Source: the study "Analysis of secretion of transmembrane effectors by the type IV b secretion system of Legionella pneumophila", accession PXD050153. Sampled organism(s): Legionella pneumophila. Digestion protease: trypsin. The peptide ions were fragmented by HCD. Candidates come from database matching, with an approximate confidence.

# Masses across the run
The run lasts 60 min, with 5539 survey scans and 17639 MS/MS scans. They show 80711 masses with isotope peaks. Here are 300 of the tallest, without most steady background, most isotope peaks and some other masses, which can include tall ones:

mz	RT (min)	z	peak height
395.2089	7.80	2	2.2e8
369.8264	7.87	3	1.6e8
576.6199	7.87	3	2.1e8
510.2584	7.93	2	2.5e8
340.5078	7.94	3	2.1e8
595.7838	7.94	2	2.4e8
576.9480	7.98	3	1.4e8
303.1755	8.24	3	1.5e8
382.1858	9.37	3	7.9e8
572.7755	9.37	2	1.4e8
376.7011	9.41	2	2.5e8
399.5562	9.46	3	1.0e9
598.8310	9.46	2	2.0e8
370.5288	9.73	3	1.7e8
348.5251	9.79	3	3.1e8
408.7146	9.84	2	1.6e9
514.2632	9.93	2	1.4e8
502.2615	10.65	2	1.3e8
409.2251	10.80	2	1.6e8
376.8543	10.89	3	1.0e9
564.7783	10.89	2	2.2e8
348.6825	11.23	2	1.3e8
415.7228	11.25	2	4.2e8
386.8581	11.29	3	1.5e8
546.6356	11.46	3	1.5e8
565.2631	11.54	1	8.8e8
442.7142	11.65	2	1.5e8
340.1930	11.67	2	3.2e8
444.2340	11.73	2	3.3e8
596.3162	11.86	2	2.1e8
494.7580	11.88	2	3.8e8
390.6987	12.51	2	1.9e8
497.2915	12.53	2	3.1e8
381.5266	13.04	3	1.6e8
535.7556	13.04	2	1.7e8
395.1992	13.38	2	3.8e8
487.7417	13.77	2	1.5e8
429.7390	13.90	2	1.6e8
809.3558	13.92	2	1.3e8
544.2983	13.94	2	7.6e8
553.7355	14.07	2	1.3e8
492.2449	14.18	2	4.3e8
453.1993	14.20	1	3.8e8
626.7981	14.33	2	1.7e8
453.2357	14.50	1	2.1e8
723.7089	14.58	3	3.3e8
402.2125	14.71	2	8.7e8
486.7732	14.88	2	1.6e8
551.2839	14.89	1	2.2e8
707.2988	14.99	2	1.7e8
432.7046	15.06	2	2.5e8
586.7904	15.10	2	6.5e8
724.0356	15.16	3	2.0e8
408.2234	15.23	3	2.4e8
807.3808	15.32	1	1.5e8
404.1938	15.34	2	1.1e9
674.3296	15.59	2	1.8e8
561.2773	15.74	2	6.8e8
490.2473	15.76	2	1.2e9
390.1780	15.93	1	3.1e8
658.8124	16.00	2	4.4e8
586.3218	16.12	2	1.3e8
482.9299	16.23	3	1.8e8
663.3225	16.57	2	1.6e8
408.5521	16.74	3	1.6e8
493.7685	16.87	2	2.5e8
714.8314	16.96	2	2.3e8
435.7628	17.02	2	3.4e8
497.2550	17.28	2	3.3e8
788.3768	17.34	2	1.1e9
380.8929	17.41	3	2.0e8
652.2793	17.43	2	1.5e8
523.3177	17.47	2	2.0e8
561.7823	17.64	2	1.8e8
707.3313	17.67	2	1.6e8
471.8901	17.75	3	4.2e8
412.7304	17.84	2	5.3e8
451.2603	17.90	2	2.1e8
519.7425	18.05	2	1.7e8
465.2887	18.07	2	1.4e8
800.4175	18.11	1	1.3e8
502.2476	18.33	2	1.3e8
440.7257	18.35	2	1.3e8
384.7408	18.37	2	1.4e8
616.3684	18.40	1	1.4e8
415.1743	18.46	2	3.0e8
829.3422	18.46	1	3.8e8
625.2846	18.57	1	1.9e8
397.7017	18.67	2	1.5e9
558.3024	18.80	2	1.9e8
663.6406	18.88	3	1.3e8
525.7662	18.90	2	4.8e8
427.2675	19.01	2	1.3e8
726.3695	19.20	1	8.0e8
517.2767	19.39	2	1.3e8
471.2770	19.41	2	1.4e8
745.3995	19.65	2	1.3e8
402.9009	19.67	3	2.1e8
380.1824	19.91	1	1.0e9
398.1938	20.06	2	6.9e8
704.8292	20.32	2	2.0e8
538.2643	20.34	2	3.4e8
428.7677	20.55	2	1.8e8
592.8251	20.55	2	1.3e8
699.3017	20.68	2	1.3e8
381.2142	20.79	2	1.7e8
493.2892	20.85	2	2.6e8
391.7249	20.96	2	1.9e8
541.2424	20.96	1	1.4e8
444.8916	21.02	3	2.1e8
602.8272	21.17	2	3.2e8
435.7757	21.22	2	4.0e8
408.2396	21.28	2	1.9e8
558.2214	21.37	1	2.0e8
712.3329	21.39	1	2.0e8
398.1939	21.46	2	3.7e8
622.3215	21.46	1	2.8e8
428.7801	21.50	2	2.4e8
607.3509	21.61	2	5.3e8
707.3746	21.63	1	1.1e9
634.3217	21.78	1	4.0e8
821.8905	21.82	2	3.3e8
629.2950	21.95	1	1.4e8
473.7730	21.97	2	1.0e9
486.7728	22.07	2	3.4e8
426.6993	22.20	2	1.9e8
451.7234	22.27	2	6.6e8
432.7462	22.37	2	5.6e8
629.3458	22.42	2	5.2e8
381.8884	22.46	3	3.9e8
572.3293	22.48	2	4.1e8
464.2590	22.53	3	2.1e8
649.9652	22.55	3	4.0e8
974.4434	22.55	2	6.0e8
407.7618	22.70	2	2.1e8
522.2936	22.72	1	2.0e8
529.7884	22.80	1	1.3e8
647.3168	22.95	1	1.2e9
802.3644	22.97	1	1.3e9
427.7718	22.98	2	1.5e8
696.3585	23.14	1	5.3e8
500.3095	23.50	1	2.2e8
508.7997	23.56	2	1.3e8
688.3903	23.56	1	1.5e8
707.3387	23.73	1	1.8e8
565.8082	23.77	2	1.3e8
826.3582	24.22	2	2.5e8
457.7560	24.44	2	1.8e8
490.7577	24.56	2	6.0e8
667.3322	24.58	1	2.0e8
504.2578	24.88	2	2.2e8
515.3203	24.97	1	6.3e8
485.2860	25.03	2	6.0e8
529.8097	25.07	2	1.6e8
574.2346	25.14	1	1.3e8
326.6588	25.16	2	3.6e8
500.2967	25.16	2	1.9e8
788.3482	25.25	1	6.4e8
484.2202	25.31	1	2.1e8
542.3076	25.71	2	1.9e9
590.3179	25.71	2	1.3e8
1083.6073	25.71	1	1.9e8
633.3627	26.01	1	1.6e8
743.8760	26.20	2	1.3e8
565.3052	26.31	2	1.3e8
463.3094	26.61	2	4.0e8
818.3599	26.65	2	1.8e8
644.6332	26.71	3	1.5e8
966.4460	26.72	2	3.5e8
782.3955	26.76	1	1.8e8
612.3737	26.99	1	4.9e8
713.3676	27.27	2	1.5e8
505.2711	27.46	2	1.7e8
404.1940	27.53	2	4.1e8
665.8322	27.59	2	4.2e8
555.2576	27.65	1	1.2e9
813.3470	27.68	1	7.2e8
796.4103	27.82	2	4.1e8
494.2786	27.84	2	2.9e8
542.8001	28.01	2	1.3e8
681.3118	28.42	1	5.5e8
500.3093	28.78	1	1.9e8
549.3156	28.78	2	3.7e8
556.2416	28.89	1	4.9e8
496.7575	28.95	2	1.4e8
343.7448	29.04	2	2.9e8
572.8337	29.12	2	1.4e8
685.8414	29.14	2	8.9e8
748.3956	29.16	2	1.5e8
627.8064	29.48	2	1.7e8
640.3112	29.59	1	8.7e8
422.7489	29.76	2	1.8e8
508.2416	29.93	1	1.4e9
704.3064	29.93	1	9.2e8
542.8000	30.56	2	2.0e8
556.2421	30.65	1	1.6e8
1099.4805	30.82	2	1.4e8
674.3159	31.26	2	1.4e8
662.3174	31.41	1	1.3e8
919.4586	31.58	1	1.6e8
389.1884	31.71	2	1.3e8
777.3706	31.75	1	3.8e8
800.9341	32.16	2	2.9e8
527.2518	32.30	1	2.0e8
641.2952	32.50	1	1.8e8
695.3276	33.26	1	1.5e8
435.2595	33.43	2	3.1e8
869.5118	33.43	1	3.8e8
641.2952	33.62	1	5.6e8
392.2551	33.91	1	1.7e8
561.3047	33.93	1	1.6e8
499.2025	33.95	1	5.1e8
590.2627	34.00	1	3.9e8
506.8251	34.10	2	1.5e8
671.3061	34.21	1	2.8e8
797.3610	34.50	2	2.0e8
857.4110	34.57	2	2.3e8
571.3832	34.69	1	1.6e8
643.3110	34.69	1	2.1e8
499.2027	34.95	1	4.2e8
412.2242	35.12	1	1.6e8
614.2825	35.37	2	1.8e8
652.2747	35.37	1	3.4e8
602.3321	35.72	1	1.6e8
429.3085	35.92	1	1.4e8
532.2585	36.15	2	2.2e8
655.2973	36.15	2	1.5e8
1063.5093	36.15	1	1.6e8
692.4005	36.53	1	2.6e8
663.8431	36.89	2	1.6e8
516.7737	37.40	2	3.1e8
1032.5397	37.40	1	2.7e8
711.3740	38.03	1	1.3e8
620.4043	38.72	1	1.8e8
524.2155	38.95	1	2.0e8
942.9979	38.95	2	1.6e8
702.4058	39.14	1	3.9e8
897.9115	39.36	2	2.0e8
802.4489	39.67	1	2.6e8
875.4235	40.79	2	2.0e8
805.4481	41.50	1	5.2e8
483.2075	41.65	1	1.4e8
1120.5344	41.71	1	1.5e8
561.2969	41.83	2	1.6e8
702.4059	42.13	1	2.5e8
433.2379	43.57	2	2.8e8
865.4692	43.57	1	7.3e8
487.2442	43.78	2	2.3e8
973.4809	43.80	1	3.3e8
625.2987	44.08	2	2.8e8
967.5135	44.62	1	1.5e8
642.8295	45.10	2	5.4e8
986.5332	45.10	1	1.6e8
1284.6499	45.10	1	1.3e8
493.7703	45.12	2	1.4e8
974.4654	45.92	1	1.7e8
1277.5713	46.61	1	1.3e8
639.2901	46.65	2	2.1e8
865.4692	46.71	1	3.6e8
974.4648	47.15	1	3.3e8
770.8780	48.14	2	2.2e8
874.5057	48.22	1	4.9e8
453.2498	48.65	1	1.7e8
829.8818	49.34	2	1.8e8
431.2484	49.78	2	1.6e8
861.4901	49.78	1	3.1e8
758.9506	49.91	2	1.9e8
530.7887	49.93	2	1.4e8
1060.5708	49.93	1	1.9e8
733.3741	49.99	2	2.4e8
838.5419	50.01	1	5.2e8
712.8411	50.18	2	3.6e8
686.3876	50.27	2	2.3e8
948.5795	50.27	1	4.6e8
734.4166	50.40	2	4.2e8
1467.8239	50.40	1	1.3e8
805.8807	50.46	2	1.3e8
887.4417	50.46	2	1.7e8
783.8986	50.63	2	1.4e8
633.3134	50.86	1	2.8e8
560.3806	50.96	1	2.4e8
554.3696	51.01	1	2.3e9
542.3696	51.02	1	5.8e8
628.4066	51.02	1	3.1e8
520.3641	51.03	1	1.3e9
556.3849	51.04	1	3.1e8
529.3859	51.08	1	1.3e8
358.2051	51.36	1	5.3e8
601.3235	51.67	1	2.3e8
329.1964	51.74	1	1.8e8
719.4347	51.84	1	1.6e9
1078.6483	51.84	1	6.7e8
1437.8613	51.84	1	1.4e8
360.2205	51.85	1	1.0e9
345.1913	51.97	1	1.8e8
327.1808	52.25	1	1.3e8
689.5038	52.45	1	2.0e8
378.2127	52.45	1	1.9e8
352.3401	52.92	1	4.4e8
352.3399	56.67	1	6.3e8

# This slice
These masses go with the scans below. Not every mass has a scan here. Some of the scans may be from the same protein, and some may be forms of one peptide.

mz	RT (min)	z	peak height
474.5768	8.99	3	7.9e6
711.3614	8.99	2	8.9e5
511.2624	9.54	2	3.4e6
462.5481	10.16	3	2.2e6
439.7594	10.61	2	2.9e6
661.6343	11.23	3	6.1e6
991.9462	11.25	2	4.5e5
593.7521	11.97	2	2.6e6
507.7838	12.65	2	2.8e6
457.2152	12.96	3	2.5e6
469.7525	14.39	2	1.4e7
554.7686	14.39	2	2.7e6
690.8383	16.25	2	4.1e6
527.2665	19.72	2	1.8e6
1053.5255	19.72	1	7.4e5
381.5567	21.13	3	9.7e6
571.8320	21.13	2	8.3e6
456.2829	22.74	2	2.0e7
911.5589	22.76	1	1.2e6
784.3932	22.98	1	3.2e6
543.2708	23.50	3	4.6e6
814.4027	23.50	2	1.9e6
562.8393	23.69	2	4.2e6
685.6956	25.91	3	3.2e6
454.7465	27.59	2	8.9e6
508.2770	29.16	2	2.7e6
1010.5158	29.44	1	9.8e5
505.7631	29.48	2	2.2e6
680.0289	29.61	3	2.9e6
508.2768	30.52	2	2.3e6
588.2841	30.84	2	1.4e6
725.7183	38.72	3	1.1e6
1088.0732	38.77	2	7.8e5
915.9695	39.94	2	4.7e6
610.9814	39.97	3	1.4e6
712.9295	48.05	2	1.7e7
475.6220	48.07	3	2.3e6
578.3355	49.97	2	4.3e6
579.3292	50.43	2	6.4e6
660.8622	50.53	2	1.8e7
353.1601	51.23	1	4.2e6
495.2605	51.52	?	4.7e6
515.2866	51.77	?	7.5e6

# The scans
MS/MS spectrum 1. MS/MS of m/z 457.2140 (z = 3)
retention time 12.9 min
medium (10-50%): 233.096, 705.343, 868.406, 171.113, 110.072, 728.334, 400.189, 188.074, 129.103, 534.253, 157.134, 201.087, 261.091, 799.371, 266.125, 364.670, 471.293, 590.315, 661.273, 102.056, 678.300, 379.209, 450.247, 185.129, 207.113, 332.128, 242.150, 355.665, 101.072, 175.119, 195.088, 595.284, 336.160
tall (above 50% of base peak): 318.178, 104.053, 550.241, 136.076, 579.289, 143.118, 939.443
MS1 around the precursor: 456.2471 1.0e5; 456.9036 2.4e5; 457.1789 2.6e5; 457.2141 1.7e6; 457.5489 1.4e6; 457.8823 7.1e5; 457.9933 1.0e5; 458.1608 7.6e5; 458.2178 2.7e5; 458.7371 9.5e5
Putative IDs:
- MEAVAYDEDKAK [fairly confident]
Explained peaks:
102.056 → Imm-E
104.053 → Imm-M
129.103 → y1-H2O
136.076 → Imm-Y
233.096 → a2
242.150 → int(AVA)
261.091 → b2
332.128 → b3
590.315 → y5
705.343 → y6
868.406 → y7
939.443 → y8

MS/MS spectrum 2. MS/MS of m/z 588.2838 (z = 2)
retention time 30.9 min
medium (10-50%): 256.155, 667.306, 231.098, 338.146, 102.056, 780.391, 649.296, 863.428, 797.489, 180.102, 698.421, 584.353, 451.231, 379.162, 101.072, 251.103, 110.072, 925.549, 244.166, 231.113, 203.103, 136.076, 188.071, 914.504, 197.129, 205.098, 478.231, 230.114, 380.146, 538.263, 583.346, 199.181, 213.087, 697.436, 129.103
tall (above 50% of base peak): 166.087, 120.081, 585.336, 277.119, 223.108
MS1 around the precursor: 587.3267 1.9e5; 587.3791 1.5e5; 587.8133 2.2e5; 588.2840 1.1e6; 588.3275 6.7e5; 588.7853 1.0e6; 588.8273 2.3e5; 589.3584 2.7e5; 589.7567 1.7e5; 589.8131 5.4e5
Putative IDs:
- EAHISEITEF [confident]
Explained peaks:
102.056 → a1
110.072 → Imm-H
120.081 → Imm-F
166.087 → y1
203.103 → int(TE-CO)
213.087 → int(TE-H2O)
231.098 → int(TE)
277.119 → y2-H2O
338.146 → b3
451.231 → b4
538.263 → b5
649.296 → b6-H2O
667.306 → b6
780.391 → b7
863.428 → b8-H2O

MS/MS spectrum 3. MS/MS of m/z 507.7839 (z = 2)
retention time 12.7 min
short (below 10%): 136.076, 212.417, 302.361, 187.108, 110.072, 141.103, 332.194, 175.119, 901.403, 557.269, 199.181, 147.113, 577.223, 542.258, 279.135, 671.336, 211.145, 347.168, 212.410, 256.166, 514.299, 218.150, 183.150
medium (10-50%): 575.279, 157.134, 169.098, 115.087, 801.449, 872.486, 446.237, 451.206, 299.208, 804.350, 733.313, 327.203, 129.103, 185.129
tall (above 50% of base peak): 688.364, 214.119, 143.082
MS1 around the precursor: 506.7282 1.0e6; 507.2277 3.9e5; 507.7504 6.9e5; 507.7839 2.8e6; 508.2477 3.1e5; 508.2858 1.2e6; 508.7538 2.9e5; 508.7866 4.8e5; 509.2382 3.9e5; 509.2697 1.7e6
Putative IDs:
- AAAIIENNAK [confident]
Explained peaks:
115.087 → a2
129.103 → y1-H2O
143.082 → b2
147.113 → y1
157.134 → int(AI-CO)
185.129 → int(AI)
214.119 → b3
218.150 → y2
256.166 → int(AAI)
279.135 → y5-H2O²⁺
299.208 → a4
327.203 → b4
332.194 → y3
446.237 → y4
557.269 → y5-H2O
575.279 → y5
671.336 → y6-NH3
688.364 → y6
801.449 → y7
872.486 → y8

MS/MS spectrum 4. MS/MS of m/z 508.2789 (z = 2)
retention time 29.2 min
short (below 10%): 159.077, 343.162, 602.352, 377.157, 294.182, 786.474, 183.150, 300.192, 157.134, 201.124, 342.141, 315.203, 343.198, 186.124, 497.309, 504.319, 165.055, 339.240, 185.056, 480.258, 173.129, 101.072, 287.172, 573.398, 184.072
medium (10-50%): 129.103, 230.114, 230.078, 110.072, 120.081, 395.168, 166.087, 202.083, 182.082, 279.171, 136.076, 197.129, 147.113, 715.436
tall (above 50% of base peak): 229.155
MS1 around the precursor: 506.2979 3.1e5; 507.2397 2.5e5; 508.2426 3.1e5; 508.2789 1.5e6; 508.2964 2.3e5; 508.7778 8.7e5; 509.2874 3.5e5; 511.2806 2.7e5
Putative IDs:
- NDALN[Deamidated]NLIK [tentative]
- NDALNN[Deamidated]LIK [tentative]
Too few site-determining ions to place the modification firmly.
Explained peaks under the best match:
129.103 → y1-H2O
147.113 → y1
202.083 → a2
230.078 → b2
602.352 → y5
715.436 → y6
786.474 → y7

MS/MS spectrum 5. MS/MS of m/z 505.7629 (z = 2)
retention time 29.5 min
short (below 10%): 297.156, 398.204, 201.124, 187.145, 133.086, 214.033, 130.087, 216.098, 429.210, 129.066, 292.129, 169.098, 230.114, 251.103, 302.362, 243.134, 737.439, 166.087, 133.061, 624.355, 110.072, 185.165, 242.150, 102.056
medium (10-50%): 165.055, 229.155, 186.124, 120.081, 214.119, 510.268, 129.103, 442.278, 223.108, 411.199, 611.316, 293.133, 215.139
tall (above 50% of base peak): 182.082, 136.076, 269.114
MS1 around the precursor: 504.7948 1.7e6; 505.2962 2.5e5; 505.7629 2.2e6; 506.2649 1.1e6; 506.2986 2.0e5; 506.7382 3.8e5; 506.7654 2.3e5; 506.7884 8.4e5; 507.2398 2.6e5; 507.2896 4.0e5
Putative IDs:
- NVNTVTLSY [confident]
Explained peaks:
136.076 → Imm-Y
182.082 → y1
186.124 → a2
187.145 → int(TL-CO)
201.124 → int(TV)
214.119 → b2
215.139 → int(TL)
216.098 → int(NT)
251.103 → y2-H2O
269.114 → y2
411.199 → b4-H2O
429.210 → b4
510.268 → b5-H2O
611.316 → b6-H2O

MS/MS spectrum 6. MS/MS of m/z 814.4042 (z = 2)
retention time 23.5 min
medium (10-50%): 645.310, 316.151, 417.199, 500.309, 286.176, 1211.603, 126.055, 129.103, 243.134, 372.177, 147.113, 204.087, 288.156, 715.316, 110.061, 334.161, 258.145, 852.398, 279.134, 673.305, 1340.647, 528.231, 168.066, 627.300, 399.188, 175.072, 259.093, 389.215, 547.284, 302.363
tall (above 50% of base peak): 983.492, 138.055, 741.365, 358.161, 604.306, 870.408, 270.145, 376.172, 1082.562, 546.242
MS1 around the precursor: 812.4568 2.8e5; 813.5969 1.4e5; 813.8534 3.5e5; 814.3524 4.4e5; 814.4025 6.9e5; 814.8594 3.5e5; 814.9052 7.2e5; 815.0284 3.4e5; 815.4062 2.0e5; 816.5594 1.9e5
Putative IDs:
- SSLEEVIEHGSANQK [confident]
Explained peaks:
129.103 → y1-H2O
147.113 → y1
175.072 → b2
243.134 → int(LE)
258.145 → y2-NH3
259.093 → int(EE)
270.145 → b3-H2O
288.156 → b3
358.161 → int(EEV)
372.177 → int(LEE)
389.215 → y3
399.188 → b4-H2O
417.199 → b4
528.231 → b5-H2O
546.242 → b5
547.284 → y5
604.306 → y6
627.300 → b6-H2O
645.310 → b6
741.365 → y7
852.398 → y8-H2O
870.408 → y8
983.492 → y9
1082.562 → y10
1211.603 → y11
1340.647 → y12

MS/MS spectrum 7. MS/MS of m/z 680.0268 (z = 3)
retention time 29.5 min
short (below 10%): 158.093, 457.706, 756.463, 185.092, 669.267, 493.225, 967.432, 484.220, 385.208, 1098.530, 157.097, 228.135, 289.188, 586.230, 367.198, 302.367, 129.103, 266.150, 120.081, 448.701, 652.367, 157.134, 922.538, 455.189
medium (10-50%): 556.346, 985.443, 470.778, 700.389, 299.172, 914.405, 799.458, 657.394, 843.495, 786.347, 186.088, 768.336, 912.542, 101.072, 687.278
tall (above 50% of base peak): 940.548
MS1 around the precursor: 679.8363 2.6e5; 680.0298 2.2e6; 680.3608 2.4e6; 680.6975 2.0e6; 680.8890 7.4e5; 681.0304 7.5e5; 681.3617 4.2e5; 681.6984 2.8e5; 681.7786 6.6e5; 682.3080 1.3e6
Putative IDs:
- TDHTMTVQAIPSVTPGIAAK [confident]
Explained peaks:
101.072 → Imm-Q
129.103 → y1-H2O
157.097 → int(PS-CO)
185.092 → int(PS)
228.135 → int(VQ)
289.188 → y3
299.172 → int(VQA)
385.208 → int(PSVT)
448.701 → b8-H2O²⁺
455.189 → b4
457.706 → b8²⁺
470.778 → y10²⁺
484.220 → b9-H2O²⁺
493.225 → b9²⁺
556.346 → y6
586.230 → b5
657.394 → y7
669.267 → b6-H2O
687.278 → b6
756.463 → y8
768.336 → b7-H2O
786.347 → b7
843.495 → y9
914.405 → b8
922.538 → y10-H2O
940.548 → y10
967.432 → b9-H2O
985.443 → b9
1098.530 → b10

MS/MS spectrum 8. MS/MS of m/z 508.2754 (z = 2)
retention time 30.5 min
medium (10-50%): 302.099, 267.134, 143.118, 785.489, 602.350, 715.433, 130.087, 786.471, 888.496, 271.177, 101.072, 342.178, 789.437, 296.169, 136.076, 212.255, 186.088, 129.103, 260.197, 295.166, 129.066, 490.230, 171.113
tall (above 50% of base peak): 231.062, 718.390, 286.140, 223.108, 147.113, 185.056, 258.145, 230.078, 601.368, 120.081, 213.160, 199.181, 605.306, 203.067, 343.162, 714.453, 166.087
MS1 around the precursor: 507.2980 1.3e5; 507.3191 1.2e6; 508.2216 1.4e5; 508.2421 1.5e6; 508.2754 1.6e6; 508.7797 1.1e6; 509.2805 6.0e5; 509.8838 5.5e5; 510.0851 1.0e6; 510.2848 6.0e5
Putative IDs:
- N[Deamidated]DALNNLIK [leaning]
- NDALN[Deamidated]NLIK [doubtful]
- NDALNN[Deamidated]LIK [doubtful]
Too few site-determining ions to place the modification firmly.
Explained peaks under the best match:
129.103 → y1-H2O
130.087 → y1-NH3
147.113 → y1
203.067 → a2
231.062 → b2
260.197 → y2
302.099 → b3
342.178 → int(LNN)
601.368 → y5
714.453 → y6
785.489 → y7

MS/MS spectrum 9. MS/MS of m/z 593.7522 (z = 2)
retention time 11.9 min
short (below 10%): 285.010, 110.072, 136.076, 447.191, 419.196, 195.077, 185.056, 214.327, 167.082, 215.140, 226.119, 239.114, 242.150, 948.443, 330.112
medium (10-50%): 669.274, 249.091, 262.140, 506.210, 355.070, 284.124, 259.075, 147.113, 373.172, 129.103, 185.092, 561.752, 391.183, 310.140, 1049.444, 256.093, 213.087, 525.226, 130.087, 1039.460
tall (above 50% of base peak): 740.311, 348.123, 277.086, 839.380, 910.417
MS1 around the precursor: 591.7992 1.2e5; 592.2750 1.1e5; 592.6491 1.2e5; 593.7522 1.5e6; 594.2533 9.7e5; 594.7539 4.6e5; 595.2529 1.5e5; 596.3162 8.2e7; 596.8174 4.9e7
Putative IDs:
- M[Oxidation]EAVAYDEDK [confident]
Explained peaks:
129.103 → y1-H2O
130.087 → y1-NH3
136.076 → Imm-Y
147.113 → y1
213.087 → b2-CH4SO
242.150 → int(AVA)
249.091 → a2
259.075 → b2-H2O
262.140 → y2
277.086 → b2
284.124 → b3-CH4SO
330.112 → b3-H2O
348.123 → b3
373.172 → y3-H2O
391.183 → y3
419.196 → a4
447.191 → b4
506.210 → y4
561.752 → prec-CH4SO²⁺
669.274 → y5
740.311 → y6
839.380 → y7
910.417 → y8
1039.460 → y9

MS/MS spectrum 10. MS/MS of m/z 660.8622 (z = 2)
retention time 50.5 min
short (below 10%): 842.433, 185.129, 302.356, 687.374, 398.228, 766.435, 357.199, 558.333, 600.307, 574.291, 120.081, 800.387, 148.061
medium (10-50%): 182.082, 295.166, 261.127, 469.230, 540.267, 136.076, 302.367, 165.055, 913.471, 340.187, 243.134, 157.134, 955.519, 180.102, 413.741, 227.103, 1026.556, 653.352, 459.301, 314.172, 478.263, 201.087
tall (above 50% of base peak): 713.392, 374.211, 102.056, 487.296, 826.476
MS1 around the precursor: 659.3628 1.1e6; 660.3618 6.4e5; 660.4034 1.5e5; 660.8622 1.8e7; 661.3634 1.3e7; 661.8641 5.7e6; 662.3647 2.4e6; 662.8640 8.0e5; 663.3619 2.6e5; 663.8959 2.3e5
Putative IDs:
- LM[Oxidation]LLPEIEALY [confident]
Explained peaks:
102.056 → Imm-E
136.076 → Imm-Y
157.134 → int(AL-CO)
182.082 → y1
185.129 → int(AL)
201.087 → int(EA)
227.103 → int(PE)
243.134 → int(EI)
261.127 → b2
295.166 → y2
314.172 → int(IEA)
340.187 → int(LPE)
374.211 → b3
459.301 → a4
469.230 → int(PEIE)
487.296 → b4
540.267 → int(PEIEA)
653.352 → int(PEIEAL)
713.392 → b6
826.476 → b7
955.519 → b8
1026.556 → b9

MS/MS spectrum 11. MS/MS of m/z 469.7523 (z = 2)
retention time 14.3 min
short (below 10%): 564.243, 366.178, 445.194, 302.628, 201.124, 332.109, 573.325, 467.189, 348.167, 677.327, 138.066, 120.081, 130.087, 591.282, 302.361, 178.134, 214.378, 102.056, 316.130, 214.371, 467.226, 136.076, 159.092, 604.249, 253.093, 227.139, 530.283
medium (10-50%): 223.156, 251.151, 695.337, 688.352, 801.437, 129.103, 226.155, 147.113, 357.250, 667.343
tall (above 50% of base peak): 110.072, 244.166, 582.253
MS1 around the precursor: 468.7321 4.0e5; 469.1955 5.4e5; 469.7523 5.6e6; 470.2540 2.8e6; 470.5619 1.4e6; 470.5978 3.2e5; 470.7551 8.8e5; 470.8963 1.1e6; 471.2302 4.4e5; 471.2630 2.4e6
Putative IDs:
- HLDTDLPK [confident]
Explained peaks:
110.072 → Imm-H
129.103 → y1-H2O
130.087 → y1-NH3
147.113 → y1
223.156 → a2
226.155 → y2-H2O
227.139 → y2-NH3
244.166 → y2
251.151 → b2
332.109 → int(DTD)
357.250 → y3
366.178 → b3
445.194 → int(LDTD)
467.226 → b4
564.243 → b5-H2O
573.325 → y5
582.253 → b5
667.343 → a6
677.327 → b6-H2O
688.352 → y6
695.337 → b6
801.437 → y7

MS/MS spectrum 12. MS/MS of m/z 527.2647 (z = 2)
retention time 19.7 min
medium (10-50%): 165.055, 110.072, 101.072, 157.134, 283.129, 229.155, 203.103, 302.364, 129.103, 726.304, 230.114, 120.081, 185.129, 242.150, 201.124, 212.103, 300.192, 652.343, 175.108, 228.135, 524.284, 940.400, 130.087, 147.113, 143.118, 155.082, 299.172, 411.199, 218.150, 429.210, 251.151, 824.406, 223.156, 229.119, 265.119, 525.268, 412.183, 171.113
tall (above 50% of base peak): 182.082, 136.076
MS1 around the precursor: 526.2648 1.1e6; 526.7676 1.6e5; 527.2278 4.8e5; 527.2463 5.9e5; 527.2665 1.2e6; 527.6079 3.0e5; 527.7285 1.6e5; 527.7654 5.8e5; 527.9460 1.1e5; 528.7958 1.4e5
Putative IDs:
- QATQLQTTY [fairly confident]
Explained peaks:
101.072 → a1
136.076 → Imm-Y
182.082 → y1
265.119 → y2-H2O
283.129 → y2
411.199 → b4-H2O
412.183 → b4-NH3
429.210 → b4
524.284 → b5-H2O
525.268 → b5-NH3
652.343 → b6-H2O

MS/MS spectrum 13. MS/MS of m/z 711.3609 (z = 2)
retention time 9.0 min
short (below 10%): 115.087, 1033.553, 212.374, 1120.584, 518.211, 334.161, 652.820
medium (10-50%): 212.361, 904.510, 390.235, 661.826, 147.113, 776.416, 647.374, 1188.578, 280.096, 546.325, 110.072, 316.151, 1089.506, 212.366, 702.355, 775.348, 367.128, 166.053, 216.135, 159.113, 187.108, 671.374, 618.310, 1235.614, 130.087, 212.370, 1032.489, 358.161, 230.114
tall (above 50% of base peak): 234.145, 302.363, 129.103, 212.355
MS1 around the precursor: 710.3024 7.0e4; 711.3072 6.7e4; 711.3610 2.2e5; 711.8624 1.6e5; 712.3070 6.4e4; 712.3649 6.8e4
Putative IDs:
- VSDSEKETGVGVSK [confident]
Explained peaks:
129.103 → y1-H2O
130.087 → y1-NH3
147.113 → y1
159.113 → a2
187.108 → b2
216.135 → y2-H2O
234.145 → y2
390.235 → y4
518.211 → b5
546.325 → y6
618.310 → y12²⁺
647.374 → y7
652.820 → y13-H2O²⁺
661.826 → y13²⁺
702.355 → prec-H2O²⁺
775.348 → b7
776.416 → y8
904.510 → y9
1032.489 → b10
1033.553 → y10
1089.506 → b11
1120.584 → y11
1188.578 → b12
1235.614 → y12

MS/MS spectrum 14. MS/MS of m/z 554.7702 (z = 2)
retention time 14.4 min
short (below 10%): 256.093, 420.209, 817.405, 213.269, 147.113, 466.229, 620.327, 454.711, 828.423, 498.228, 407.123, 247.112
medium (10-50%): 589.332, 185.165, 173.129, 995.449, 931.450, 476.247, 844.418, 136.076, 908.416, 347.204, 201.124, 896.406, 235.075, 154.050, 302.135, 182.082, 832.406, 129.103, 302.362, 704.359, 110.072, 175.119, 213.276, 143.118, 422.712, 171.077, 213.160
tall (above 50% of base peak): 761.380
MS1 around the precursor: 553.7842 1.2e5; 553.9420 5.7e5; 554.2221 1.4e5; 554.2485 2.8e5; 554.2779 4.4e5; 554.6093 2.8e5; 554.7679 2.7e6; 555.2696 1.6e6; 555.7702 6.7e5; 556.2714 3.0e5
Putative IDs:
- ISM[Oxidation]GDIETAR [confident]
Explained peaks:
173.129 → a2
175.119 → y1
201.124 → b2
235.075 → int(SM[Oxidation])
302.135 → int(ETA)
347.204 → y3
407.123 → int(SM[Oxidation]GD)
422.712 → y8-CH4SO²⁺
454.711 → y8²⁺
466.229 → y9-CH4SO²⁺
476.247 → y4
498.228 → y9²⁺
589.332 → y5
704.359 → y6
761.380 → y7
844.418 → y8-CH4SO
908.416 → y8
931.450 → y9-CH4SO
995.449 → y9

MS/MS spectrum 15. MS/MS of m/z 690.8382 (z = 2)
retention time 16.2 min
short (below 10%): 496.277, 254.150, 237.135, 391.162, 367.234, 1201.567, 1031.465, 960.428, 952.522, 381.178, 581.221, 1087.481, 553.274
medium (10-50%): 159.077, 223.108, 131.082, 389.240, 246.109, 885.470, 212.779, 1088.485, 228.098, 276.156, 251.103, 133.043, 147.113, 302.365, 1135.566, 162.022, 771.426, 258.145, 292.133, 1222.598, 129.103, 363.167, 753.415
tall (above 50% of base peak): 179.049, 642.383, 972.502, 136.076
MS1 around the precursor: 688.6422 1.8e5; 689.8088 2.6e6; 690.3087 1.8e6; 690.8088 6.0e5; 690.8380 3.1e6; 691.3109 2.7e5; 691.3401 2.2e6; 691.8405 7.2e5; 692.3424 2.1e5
Putative IDs:
- SASYSNEPGVIEK [confident]
Explained peaks:
129.103 → y1-H2O
131.082 → a2
136.076 → Imm-Y
147.113 → y1
159.077 → b2
223.108 → int(SY-CO)
228.098 → b3-H2O
246.109 → b3
251.103 → int(SY)
254.150 → int(PGV)
258.145 → y2-H2O
276.156 → y2
367.234 → int(PGVI)
389.240 → y3
391.162 → b4-H2O
496.277 → int(PGVIE)
642.383 → y6
753.415 → y7-H2O
771.426 → y7
885.470 → y8
972.502 → y9
1088.485 → b11-NH3
1135.566 → y10
1222.598 → y11

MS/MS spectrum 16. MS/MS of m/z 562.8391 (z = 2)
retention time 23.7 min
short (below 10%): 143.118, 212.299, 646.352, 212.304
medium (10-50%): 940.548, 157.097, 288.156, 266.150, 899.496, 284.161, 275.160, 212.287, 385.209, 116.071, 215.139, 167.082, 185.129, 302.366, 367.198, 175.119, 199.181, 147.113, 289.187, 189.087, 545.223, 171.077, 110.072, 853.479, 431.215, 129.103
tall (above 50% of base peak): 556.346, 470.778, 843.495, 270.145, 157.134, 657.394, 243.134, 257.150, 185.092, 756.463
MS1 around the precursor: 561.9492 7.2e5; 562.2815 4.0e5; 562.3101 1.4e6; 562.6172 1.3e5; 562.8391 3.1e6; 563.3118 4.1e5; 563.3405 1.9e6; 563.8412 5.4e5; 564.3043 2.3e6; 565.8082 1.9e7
Compared with scan 7, the neutral mass is about 913.39 Da lighter. Recurring here: scan 7's y3, y6, y7, y8, y9, y10 and y10²⁺. Shifted by that mass: scan 7's b10 to 185.129 (b2 here).
Putative IDs:
- AIPSVTPGIAAK [confident]
Explained peaks:
129.103 → y1-H2O
147.113 → y1
157.097 → int(PS-CO)
157.134 → a2
167.082 → int(PS-H2O)
185.092 → int(PS)
185.129 → b2
266.150 → int(PSV-H2O)
270.145 → int(SVT-H2O)
284.161 → int(PSV)
288.156 → int(SVT)
289.187 → y3
385.209 → int(PSVT)
470.778 → y10²⁺
556.346 → y6
657.394 → y7
756.463 → y8
843.495 → y9
940.548 → y10

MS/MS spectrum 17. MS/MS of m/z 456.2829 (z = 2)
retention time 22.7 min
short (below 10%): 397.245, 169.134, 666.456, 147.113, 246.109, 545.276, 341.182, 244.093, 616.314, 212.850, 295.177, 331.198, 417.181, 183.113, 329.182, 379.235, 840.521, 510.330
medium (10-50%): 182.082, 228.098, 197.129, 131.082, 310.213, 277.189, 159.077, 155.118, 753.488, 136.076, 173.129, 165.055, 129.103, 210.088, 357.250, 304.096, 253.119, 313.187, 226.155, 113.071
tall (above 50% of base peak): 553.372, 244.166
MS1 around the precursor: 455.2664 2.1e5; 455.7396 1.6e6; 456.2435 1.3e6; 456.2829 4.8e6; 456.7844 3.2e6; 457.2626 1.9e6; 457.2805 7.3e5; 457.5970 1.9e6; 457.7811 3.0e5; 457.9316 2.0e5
Putative IDs:
- ASSIPVIPK [confident]
Explained peaks:
129.103 → y1-H2O
131.082 → a2
147.113 → y1
159.077 → b2
169.134 → int(PV-CO)
197.129 → int(PV)
226.155 → y2-H2O
228.098 → b3-H2O
244.166 → y2
246.109 → b3
277.189 → y5²⁺
310.213 → int(IPV)
341.182 → b4-H2O
357.250 → y3
397.245 → int(SIPV)
553.372 → y5
666.456 → y6
753.488 → y7
840.521 → y8

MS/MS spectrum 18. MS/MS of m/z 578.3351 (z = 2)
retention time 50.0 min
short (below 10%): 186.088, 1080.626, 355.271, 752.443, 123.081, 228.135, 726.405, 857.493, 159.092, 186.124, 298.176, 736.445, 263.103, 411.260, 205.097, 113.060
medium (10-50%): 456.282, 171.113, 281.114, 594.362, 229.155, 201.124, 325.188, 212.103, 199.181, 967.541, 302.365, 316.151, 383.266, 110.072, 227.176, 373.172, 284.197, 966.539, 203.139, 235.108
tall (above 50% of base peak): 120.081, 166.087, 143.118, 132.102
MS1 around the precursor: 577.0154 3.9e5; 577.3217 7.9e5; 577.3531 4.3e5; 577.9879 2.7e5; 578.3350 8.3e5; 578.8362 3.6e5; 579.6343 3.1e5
Putative IDs:
- ISIDPSLLGGAL [leaning]
Explained peaks:
132.102 → y1
201.124 → b2
203.139 → y2
726.405 → b7

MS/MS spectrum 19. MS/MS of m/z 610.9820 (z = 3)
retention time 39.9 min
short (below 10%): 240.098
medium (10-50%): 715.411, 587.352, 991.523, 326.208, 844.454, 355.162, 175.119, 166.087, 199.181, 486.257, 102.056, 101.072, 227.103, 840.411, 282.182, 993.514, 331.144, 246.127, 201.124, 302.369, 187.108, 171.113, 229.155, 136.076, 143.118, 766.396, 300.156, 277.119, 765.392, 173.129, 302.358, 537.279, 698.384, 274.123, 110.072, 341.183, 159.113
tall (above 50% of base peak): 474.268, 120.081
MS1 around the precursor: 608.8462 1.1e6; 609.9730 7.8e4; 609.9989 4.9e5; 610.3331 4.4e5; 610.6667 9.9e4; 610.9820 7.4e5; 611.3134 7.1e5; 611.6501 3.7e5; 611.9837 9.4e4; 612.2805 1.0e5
Putative IDs:
- VSLADPEQFEQIGLER [confident]
Explained peaks:
101.072 → Imm-Q
102.056 → Imm-E
120.081 → Imm-F
143.118 → int(IG-CO)
159.113 → a2
171.113 → int(IG)
173.129 → int(SL-CO)
175.119 → y1
187.108 → b2
201.124 → int(SL)
227.103 → int(PE)
277.119 → int(FE)
282.182 → b3-H2O
300.156 → int(LAD)
355.162 → int(PEQ)
474.268 → y4
486.257 → b5
587.352 → y5
698.384 → y6-NH3
715.411 → y6
840.411 → b8
844.454 → y7
991.523 → y8

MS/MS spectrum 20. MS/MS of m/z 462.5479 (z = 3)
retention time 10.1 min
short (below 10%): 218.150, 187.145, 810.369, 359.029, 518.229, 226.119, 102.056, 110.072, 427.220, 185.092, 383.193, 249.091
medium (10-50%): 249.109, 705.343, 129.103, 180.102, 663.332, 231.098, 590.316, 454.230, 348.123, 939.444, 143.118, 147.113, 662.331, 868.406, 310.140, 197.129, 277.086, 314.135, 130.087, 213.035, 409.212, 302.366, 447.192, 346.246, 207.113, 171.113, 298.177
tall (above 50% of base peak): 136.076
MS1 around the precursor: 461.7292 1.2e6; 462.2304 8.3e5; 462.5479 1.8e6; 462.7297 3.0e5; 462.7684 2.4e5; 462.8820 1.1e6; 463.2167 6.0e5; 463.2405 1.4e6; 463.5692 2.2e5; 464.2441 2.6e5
Compared with scan 1, the neutral mass is about 16.00 Da heavier. Recurring here: scan 1's y5, y6, y7 and y8. Moved by the same mass: that scan's b2 to 277.086, b3 to 348.123.
Putative IDs:
- M[Oxidation]EAVAYDEDKAK [confident]
Explained peaks:
102.056 → Imm-E
129.103 → y1-H2O
130.087 → y1-NH3
136.076 → Imm-Y
143.118 → int(AV-CO)
147.113 → y1
171.113 → int(AV)
218.150 → y2
249.091 → a2
277.086 → b2
346.246 → y3
348.123 → b3
383.193 → b4-CH4SO
447.192 → b4
454.230 → b5-CH4SO
518.229 → b5
590.316 → y5
705.343 → y6
868.406 → y7
939.444 → y8

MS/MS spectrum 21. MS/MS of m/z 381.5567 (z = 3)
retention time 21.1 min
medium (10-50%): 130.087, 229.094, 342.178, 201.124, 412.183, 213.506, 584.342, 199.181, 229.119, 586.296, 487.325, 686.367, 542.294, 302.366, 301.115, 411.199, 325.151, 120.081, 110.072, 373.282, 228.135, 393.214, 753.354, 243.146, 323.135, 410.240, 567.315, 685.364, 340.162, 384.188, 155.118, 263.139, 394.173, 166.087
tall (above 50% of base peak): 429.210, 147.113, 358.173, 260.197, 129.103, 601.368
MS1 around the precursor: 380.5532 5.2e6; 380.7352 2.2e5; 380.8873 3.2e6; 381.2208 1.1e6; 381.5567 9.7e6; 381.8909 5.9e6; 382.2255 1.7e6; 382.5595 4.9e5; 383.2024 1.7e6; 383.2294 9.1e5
Putative IDs:
- KNDALNNLIK [confident]
Explained peaks:
129.103 → y1-H2O
130.087 → y1-NH3
147.113 → y1
228.135 → int(LN)
229.094 → int(NN)
243.146 → b2
260.197 → y2
263.139 → b5-NH3²⁺
301.115 → int(NDA)
340.162 → b3-H2O
342.178 → int(LNN)
358.173 → b3
373.282 → y3
411.199 → b4-H2O
412.183 → b4-NH3
429.210 → b4
487.325 → y4
542.294 → b5
584.342 → y5-NH3
601.368 → y5
753.354 → b7-NH3

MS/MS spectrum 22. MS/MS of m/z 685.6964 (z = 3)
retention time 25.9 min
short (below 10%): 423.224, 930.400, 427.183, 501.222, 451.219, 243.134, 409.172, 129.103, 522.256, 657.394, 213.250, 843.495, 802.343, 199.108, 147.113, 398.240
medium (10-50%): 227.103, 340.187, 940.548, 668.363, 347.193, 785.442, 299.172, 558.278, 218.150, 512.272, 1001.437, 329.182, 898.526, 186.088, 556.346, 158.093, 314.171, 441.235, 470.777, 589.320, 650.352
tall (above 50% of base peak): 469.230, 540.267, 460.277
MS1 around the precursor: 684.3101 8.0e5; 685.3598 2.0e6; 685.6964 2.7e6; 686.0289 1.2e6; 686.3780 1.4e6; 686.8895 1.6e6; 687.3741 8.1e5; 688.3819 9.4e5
Putative IDs:
- TDHTM[Oxidation]TVQAIPSVTPGIAAK selected as M+1 [fairly confident]
Explained peaks:
129.103 → y1-H2O
147.113 → y1
218.150 → y2
470.777 → y10²⁺
501.222 → b9²⁺
556.346 → y6
657.394 → y7
802.343 → b7
843.495 → y9
930.400 → b8
940.548 → y10
1001.437 → b9

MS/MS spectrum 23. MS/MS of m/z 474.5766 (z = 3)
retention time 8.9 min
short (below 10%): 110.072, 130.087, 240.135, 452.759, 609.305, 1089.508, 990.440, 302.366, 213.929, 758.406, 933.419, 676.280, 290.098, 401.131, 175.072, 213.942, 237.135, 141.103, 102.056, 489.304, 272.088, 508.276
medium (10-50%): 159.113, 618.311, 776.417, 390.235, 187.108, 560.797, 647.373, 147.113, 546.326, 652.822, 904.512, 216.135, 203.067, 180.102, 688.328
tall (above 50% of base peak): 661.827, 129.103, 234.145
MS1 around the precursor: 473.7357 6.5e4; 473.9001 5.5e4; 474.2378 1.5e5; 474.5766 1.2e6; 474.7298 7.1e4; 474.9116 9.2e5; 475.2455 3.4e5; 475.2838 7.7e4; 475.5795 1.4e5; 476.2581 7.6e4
Same neutral mass as scan 13, in a different charge state and at about the same time. Shared peaks include that scan's y2, y4, y6, y7, y8, y9, y12²⁺ and y13²⁺.
Putative IDs:
- VSDSEKETGVGVSK [confident]
Explained peaks:
102.056 → Imm-E
129.103 → y1-H2O
130.087 → y1-NH3
147.113 → y1
159.113 → a2
175.072 → int(SD-CO)
187.108 → b2
203.067 → int(SD)
216.135 → y2-H2O
234.145 → y2
272.088 → int(SDS-H2O)
290.098 → int(SDS)
390.235 → y4
452.759 → y9²⁺
489.304 → y5
508.276 → y10-H2O²⁺
546.326 → y6
560.797 → y11²⁺
609.305 → y12-H2O²⁺
618.311 → y12²⁺
647.373 → y7
652.822 → y13-H2O²⁺
661.827 → y13²⁺
758.406 → y8-H2O
776.417 → y8
904.512 → y9
933.419 → b9
1089.508 → b11

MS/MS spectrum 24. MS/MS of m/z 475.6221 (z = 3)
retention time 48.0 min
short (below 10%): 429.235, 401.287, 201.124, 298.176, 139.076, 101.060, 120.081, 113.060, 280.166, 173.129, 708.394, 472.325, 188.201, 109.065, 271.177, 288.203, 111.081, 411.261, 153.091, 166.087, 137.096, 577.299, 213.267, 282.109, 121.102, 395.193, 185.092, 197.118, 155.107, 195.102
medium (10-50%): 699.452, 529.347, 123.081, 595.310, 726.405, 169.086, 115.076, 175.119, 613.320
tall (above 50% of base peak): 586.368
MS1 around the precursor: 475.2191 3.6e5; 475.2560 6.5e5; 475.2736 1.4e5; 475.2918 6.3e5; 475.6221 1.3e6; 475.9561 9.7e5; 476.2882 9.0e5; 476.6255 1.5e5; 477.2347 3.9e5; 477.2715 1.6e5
Putative IDs:
- ISIDPSLLGGALIR [confident]
Explained peaks:
173.129 → a2
175.119 → y1
185.092 → int(PS)
201.124 → b2
271.177 → y2-NH3
280.166 → int(PSL-H2O)
288.203 → y2
298.176 → int(PSL)
401.287 → y3
411.261 → int(PSLL)
429.235 → b4
472.325 → y4
529.347 → y5
586.368 → y6
595.310 → b6-H2O
613.320 → b6
699.452 → y7
708.394 → b7-H2O
726.405 → b7

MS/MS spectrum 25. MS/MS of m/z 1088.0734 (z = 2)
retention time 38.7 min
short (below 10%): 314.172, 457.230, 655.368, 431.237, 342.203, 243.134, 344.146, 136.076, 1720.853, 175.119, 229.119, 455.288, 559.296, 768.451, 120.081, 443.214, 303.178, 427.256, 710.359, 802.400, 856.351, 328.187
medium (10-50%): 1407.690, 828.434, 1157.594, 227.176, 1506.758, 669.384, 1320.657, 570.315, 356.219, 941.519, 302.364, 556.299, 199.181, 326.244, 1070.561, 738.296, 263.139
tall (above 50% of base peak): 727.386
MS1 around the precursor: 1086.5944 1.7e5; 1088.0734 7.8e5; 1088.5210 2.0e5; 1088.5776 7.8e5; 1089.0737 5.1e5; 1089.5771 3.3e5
Putative IDs:
- ILEVDVVSYSELTPAQQQR [confident]
Explained peaks:
136.076 → Imm-Y
175.119 → y1
199.181 → a2
227.176 → b2
229.119 → int(EV)
243.134 → int(LE)
303.178 → y2
314.172 → int(VDV)
342.203 → int(LEV)
344.146 → int(EVD)
356.219 → b3
431.237 → y3
443.214 → int(EVDV)
455.288 → b4
457.230 → int(LEVD)
559.296 → y4
570.315 → b5
669.384 → b6
710.359 → y6-NH3
727.386 → y6
768.451 → b7
828.434 → y7
941.519 → y8
1070.561 → y9
1157.594 → y10
1320.657 → y11
1407.690 → y12
1506.758 → y13
1720.853 → y15

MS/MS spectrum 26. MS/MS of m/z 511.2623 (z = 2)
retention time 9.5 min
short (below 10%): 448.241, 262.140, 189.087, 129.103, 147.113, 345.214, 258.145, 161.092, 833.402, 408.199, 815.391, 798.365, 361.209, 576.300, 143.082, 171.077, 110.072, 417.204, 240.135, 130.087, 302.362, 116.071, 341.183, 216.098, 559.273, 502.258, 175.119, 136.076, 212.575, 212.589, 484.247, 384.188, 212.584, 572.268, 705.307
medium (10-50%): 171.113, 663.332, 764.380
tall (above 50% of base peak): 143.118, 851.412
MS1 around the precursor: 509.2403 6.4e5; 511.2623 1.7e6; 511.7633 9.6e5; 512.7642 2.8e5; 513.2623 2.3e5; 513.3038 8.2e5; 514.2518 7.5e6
Putative IDs:
- GISTSQSVDK [confident]
Explained peaks:
129.103 → y1-H2O
130.087 → y1-NH3
143.118 → a2
147.113 → y1
161.092 → int(ST-CO)
171.077 → int(ST-H2O)
171.113 → b2
189.087 → int(ST)
216.098 → int(SQ)
240.135 → b3-H2O
258.145 → b3
262.140 → y2
341.183 → b4-H2O
361.209 → y3
417.204 → y8-H2O²⁺
448.241 → y4
502.258 → prec-H2O²⁺
559.273 → y5-NH3
576.300 → y5
663.332 → y6
764.380 → y7
833.402 → y8-H2O
851.412 → y8

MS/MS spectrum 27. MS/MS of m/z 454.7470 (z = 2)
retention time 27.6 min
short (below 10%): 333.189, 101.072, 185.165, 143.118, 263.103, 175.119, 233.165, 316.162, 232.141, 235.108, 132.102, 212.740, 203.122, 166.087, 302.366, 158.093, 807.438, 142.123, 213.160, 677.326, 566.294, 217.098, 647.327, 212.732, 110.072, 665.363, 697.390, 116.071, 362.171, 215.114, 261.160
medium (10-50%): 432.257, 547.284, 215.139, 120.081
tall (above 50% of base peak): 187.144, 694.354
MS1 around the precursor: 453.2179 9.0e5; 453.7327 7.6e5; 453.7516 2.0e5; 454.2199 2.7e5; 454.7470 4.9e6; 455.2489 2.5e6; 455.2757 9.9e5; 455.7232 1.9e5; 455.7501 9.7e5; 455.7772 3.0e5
Putative IDs:
- TLFDVTGR [confident]
Explained peaks:
120.081 → Imm-F
158.093 → y1-NH3
175.119 → y1
187.144 → a2
215.114 → y2-NH3
215.139 → b2
232.141 → y2
233.165 → int(LF-CO)
235.108 → int(FD-CO)
261.160 → int(LF)
263.103 → int(FD)
316.162 → y3-NH3
333.189 → y3
362.171 → int(FDV)
432.257 → y4
547.284 → y5
677.326 → y6-NH3
694.354 → y6
807.438 → y7

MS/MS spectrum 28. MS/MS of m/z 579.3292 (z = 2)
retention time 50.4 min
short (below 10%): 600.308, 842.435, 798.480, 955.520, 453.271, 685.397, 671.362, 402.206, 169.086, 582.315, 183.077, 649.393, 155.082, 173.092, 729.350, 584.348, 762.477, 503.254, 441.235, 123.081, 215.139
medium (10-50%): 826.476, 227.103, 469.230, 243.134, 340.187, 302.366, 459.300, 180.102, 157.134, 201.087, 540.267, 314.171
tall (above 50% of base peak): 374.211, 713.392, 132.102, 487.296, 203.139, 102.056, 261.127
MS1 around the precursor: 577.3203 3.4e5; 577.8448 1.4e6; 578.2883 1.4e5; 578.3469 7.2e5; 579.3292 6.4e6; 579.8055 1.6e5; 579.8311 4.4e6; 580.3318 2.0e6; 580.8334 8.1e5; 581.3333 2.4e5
Compared with scan 10, this peptide measures about 163.07 Da lighter. Shared peaks include scan 10's b2, b3, b4, b6, b7 and b8. Shifted by that mass: scan 10's y2 to 132.102 (y1 here).
Putative IDs:
- LM[Oxidation]LLPEIEAL [confident]
Explained peaks:
102.056 → Imm-E
132.102 → y1
173.092 → int(EA-CO)
183.077 → int(EA-H2O)
201.087 → int(EA)
203.139 → y2
215.139 → int(EI-CO)
227.103 → int(PE)
243.134 → int(EI)
261.127 → b2
314.171 → y3-H2O
340.187 → int(LPE)
374.211 → b3
453.271 → int(LLPE)
459.300 → a4
469.230 → int(PEIE)
487.296 → b4
540.267 → int(PEIEA)
584.348 → b5
649.393 → b6-CH4SO
671.362 → y6
685.397 → a6
713.392 → b6
762.477 → b7-CH4SO
798.480 → a7
826.476 → b7
955.520 → b8

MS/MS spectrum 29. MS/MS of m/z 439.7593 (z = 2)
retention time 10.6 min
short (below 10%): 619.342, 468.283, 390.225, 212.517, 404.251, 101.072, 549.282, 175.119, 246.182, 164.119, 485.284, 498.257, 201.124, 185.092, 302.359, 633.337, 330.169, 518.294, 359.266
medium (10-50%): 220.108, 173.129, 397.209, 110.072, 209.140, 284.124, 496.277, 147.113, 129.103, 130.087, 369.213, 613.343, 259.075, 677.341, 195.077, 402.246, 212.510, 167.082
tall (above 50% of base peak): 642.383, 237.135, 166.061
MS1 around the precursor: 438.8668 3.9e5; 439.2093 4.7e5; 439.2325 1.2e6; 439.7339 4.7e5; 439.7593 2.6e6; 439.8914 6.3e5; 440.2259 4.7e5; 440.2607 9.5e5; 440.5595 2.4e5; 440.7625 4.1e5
Putative IDs:
- VHPGEIVK [confident]
Explained peaks:
110.072 → Imm-H
129.103 → y1-H2O
130.087 → y1-NH3
147.113 → y1
209.140 → a2
237.135 → b2
246.182 → y2
284.124 → int(PGE)
359.266 → y3
390.225 → y7²⁺
397.209 → int(PGEI)
496.277 → int(PGEIV)
633.337 → b6
642.383 → y6

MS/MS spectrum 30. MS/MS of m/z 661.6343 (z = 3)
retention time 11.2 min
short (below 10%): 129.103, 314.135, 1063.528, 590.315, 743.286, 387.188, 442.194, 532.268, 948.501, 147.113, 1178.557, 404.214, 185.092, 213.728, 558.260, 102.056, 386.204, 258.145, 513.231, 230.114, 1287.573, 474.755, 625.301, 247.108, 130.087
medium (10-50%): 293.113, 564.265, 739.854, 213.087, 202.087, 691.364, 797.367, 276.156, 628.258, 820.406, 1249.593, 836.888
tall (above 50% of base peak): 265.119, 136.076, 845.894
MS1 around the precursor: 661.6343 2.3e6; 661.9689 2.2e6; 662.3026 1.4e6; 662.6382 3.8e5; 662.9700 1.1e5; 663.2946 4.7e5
Putative IDs:
- YEPDTQADDKETSVQEK [confident]
Explained peaks:
102.056 → Imm-E
129.103 → y1-H2O
130.087 → y1-NH3
136.076 → Imm-Y
147.113 → y1
185.092 → int(PD-CO)
213.087 → int(PD)
230.114 → int(TQ)
258.145 → y2-H2O
265.119 → a2
276.156 → y2
293.113 → b2
314.135 → int(PDT)
386.204 → y3-H2O
387.188 → y3-NH3
404.214 → y3
442.194 → int(PDTQ)
474.755 → y8²⁺
513.231 → int(PDTQA)
532.268 → y9²⁺
564.265 → y15³⁺
590.315 → y5
625.301 → y11²⁺
628.258 → int(PDTQAD)
691.364 → y6
739.854 → y13²⁺
797.367 → y14²⁺
820.406 → y7
836.888 → y15-H2O²⁺
845.894 → y15²⁺
948.501 → y8
1063.528 → y9
1178.557 → y10
1249.593 → y11

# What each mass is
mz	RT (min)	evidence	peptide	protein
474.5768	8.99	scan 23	VSDSEKETGVGVSK	Pilus assembly protein FimV (A0AAN5PFT1)
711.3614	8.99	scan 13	VSDSEKETGVGVSK	Pilus assembly protein FimV (A0AAN5PFT1)
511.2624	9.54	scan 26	GISTSQSVDK	Pilus assembly protein FimV (A0AAN5PFT1)
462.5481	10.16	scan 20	M[Oxidation]EAVAYDEDKAK	Cytochrome c oxidase assembly protein CtaG (A0A2S6ELT0)
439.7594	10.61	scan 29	VHPGEIVK	Cytochrome c oxidase assembly protein CtaG (A0A2S6ELT0)
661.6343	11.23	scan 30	YEPDTQADDKETSVQEK	Pilus assembly protein FimV (A0AAN5PFT1)
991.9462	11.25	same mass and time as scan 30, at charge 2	YEPDTQADDKETSVQEK	Pilus assembly protein FimV (A0AAN5PFT1)
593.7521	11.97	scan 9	M[Oxidation]EAVAYDEDK	Cytochrome c oxidase assembly protein CtaG (A0A2S6ELT0)
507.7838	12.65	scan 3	AAAIIENNAK	atpF
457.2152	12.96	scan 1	MEAVAYDEDKAK	Cytochrome c oxidase assembly protein CtaG (A0A2S6ELT0)
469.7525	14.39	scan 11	HLDTDLPK	Cytochrome c oxidase assembly protein CtaG (A0A2S6ELT0)
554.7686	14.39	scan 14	ISM[Oxidation]GDIETAR	Pilus assembly protein FimV (A0AAN5PFT1)
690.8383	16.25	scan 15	SASYSNEPGVIEK	Pilus assembly protein FimV (A0AAN5PFT1)
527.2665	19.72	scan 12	QATQLQTTY	atpF
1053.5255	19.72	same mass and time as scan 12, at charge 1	QATQLQTTY	atpF
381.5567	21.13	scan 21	KNDALNNLIK	atpH
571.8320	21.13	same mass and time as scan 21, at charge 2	KNDALNNLIK	atpH
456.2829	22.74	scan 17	ASSIPVIPK	Pilus assembly protein FimV (A0AAN5PFT1)
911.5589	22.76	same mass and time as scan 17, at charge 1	ASSIPVIPK	Pilus assembly protein FimV (A0AAN5PFT1)
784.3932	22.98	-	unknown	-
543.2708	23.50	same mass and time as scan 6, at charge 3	SSLEEVIEHGSANQK	Pilus assembly protein FimV (A0AAN5PFT1)
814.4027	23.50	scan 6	SSLEEVIEHGSANQK	Pilus assembly protein FimV (A0AAN5PFT1)
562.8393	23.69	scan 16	AIPSVTPGIAAK	Cytochrome c oxidase assembly protein CtaG (A0A2S6ELT0)
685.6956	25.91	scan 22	TDHTM[Oxidation]TVQAIPSVTPGIAAK selected as M+1	Cytochrome c oxidase assembly protein CtaG (A0A2S6ELT0)
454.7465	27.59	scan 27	TLFDVTGR	Cytochrome c oxidase assembly protein CtaG (A0A2S6ELT0)
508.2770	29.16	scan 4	NDALN[Deamidated]NLIK (site uncertain)	atpH
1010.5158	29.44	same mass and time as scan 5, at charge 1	NVNTVTLSY	Cytochrome c oxidase assembly protein CtaG (A0A2S6ELT0)
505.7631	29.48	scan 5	NVNTVTLSY	Cytochrome c oxidase assembly protein CtaG (A0A2S6ELT0)
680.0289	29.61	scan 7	TDHTMTVQAIPSVTPGIAAK	Cytochrome c oxidase assembly protein CtaG (A0A2S6ELT0)
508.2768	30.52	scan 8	N[Deamidated]DALNNLIK (site uncertain)	atpH
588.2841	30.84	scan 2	EAHISEITEF	Pilus assembly protein FimV (A0AAN5PFT1)
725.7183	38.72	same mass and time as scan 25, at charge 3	ILEVDVVSYSELTPAQQQR	atpH
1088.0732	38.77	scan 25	ILEVDVVSYSELTPAQQQR	atpH
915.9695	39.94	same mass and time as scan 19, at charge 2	VSLADPEQFEQIGLER	Pilus assembly protein FimV (A0AAN5PFT1)
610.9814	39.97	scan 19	VSLADPEQFEQIGLER	Pilus assembly protein FimV (A0AAN5PFT1)
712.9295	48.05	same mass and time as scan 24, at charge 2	ISIDPSLLGGALIR	atpH
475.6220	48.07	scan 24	ISIDPSLLGGALIR	atpH
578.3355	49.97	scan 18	ISIDPSLLGGAL (uncertain)	atpH, if the peptide is right
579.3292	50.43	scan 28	LM[Oxidation]LLPEIEAL	atpH
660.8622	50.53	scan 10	LM[Oxidation]LLPEIEALY	atpH
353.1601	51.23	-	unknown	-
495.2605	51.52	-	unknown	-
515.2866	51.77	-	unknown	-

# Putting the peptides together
- Scans 1, 5, 7, 9, 11, 16, 20, 22, 27 and 29: 8 peptides of Cytochrome c oxidase assembly protein CtaG (C3928_15330, A0A2S6ELT0). These scans cover residues 48-59, 91-98, 107-126 and 154-178 of its 181 residues.
- Scans 2, 6, 13, 14, 15, 17, 19, 23, 26 and 30: 9 peptides of Pilus assembly protein FimV (JBJ86_02165, A0AAN5PFT1). These scans cover residues 56-71, 149-161, 291-299, 479-509, 713-722, 735-744 and 778-802 of its 813 residues.
- Scans 3 and 12: 2 peptides of ATP synthase subunit b (atpF, Q5ZWN6). These scans cover residues 54-62 and 114-123 of its 247 residues.
- Scans 4, 8, 10, 21, 24, 25 and 28: 6 peptides of ATP synthase subunit delta (atpH, Q5ZR98). These scans cover residues 72-81, 89-99, 109-127 and 144-157 of its 180 residues. Scan 18 may belong here too.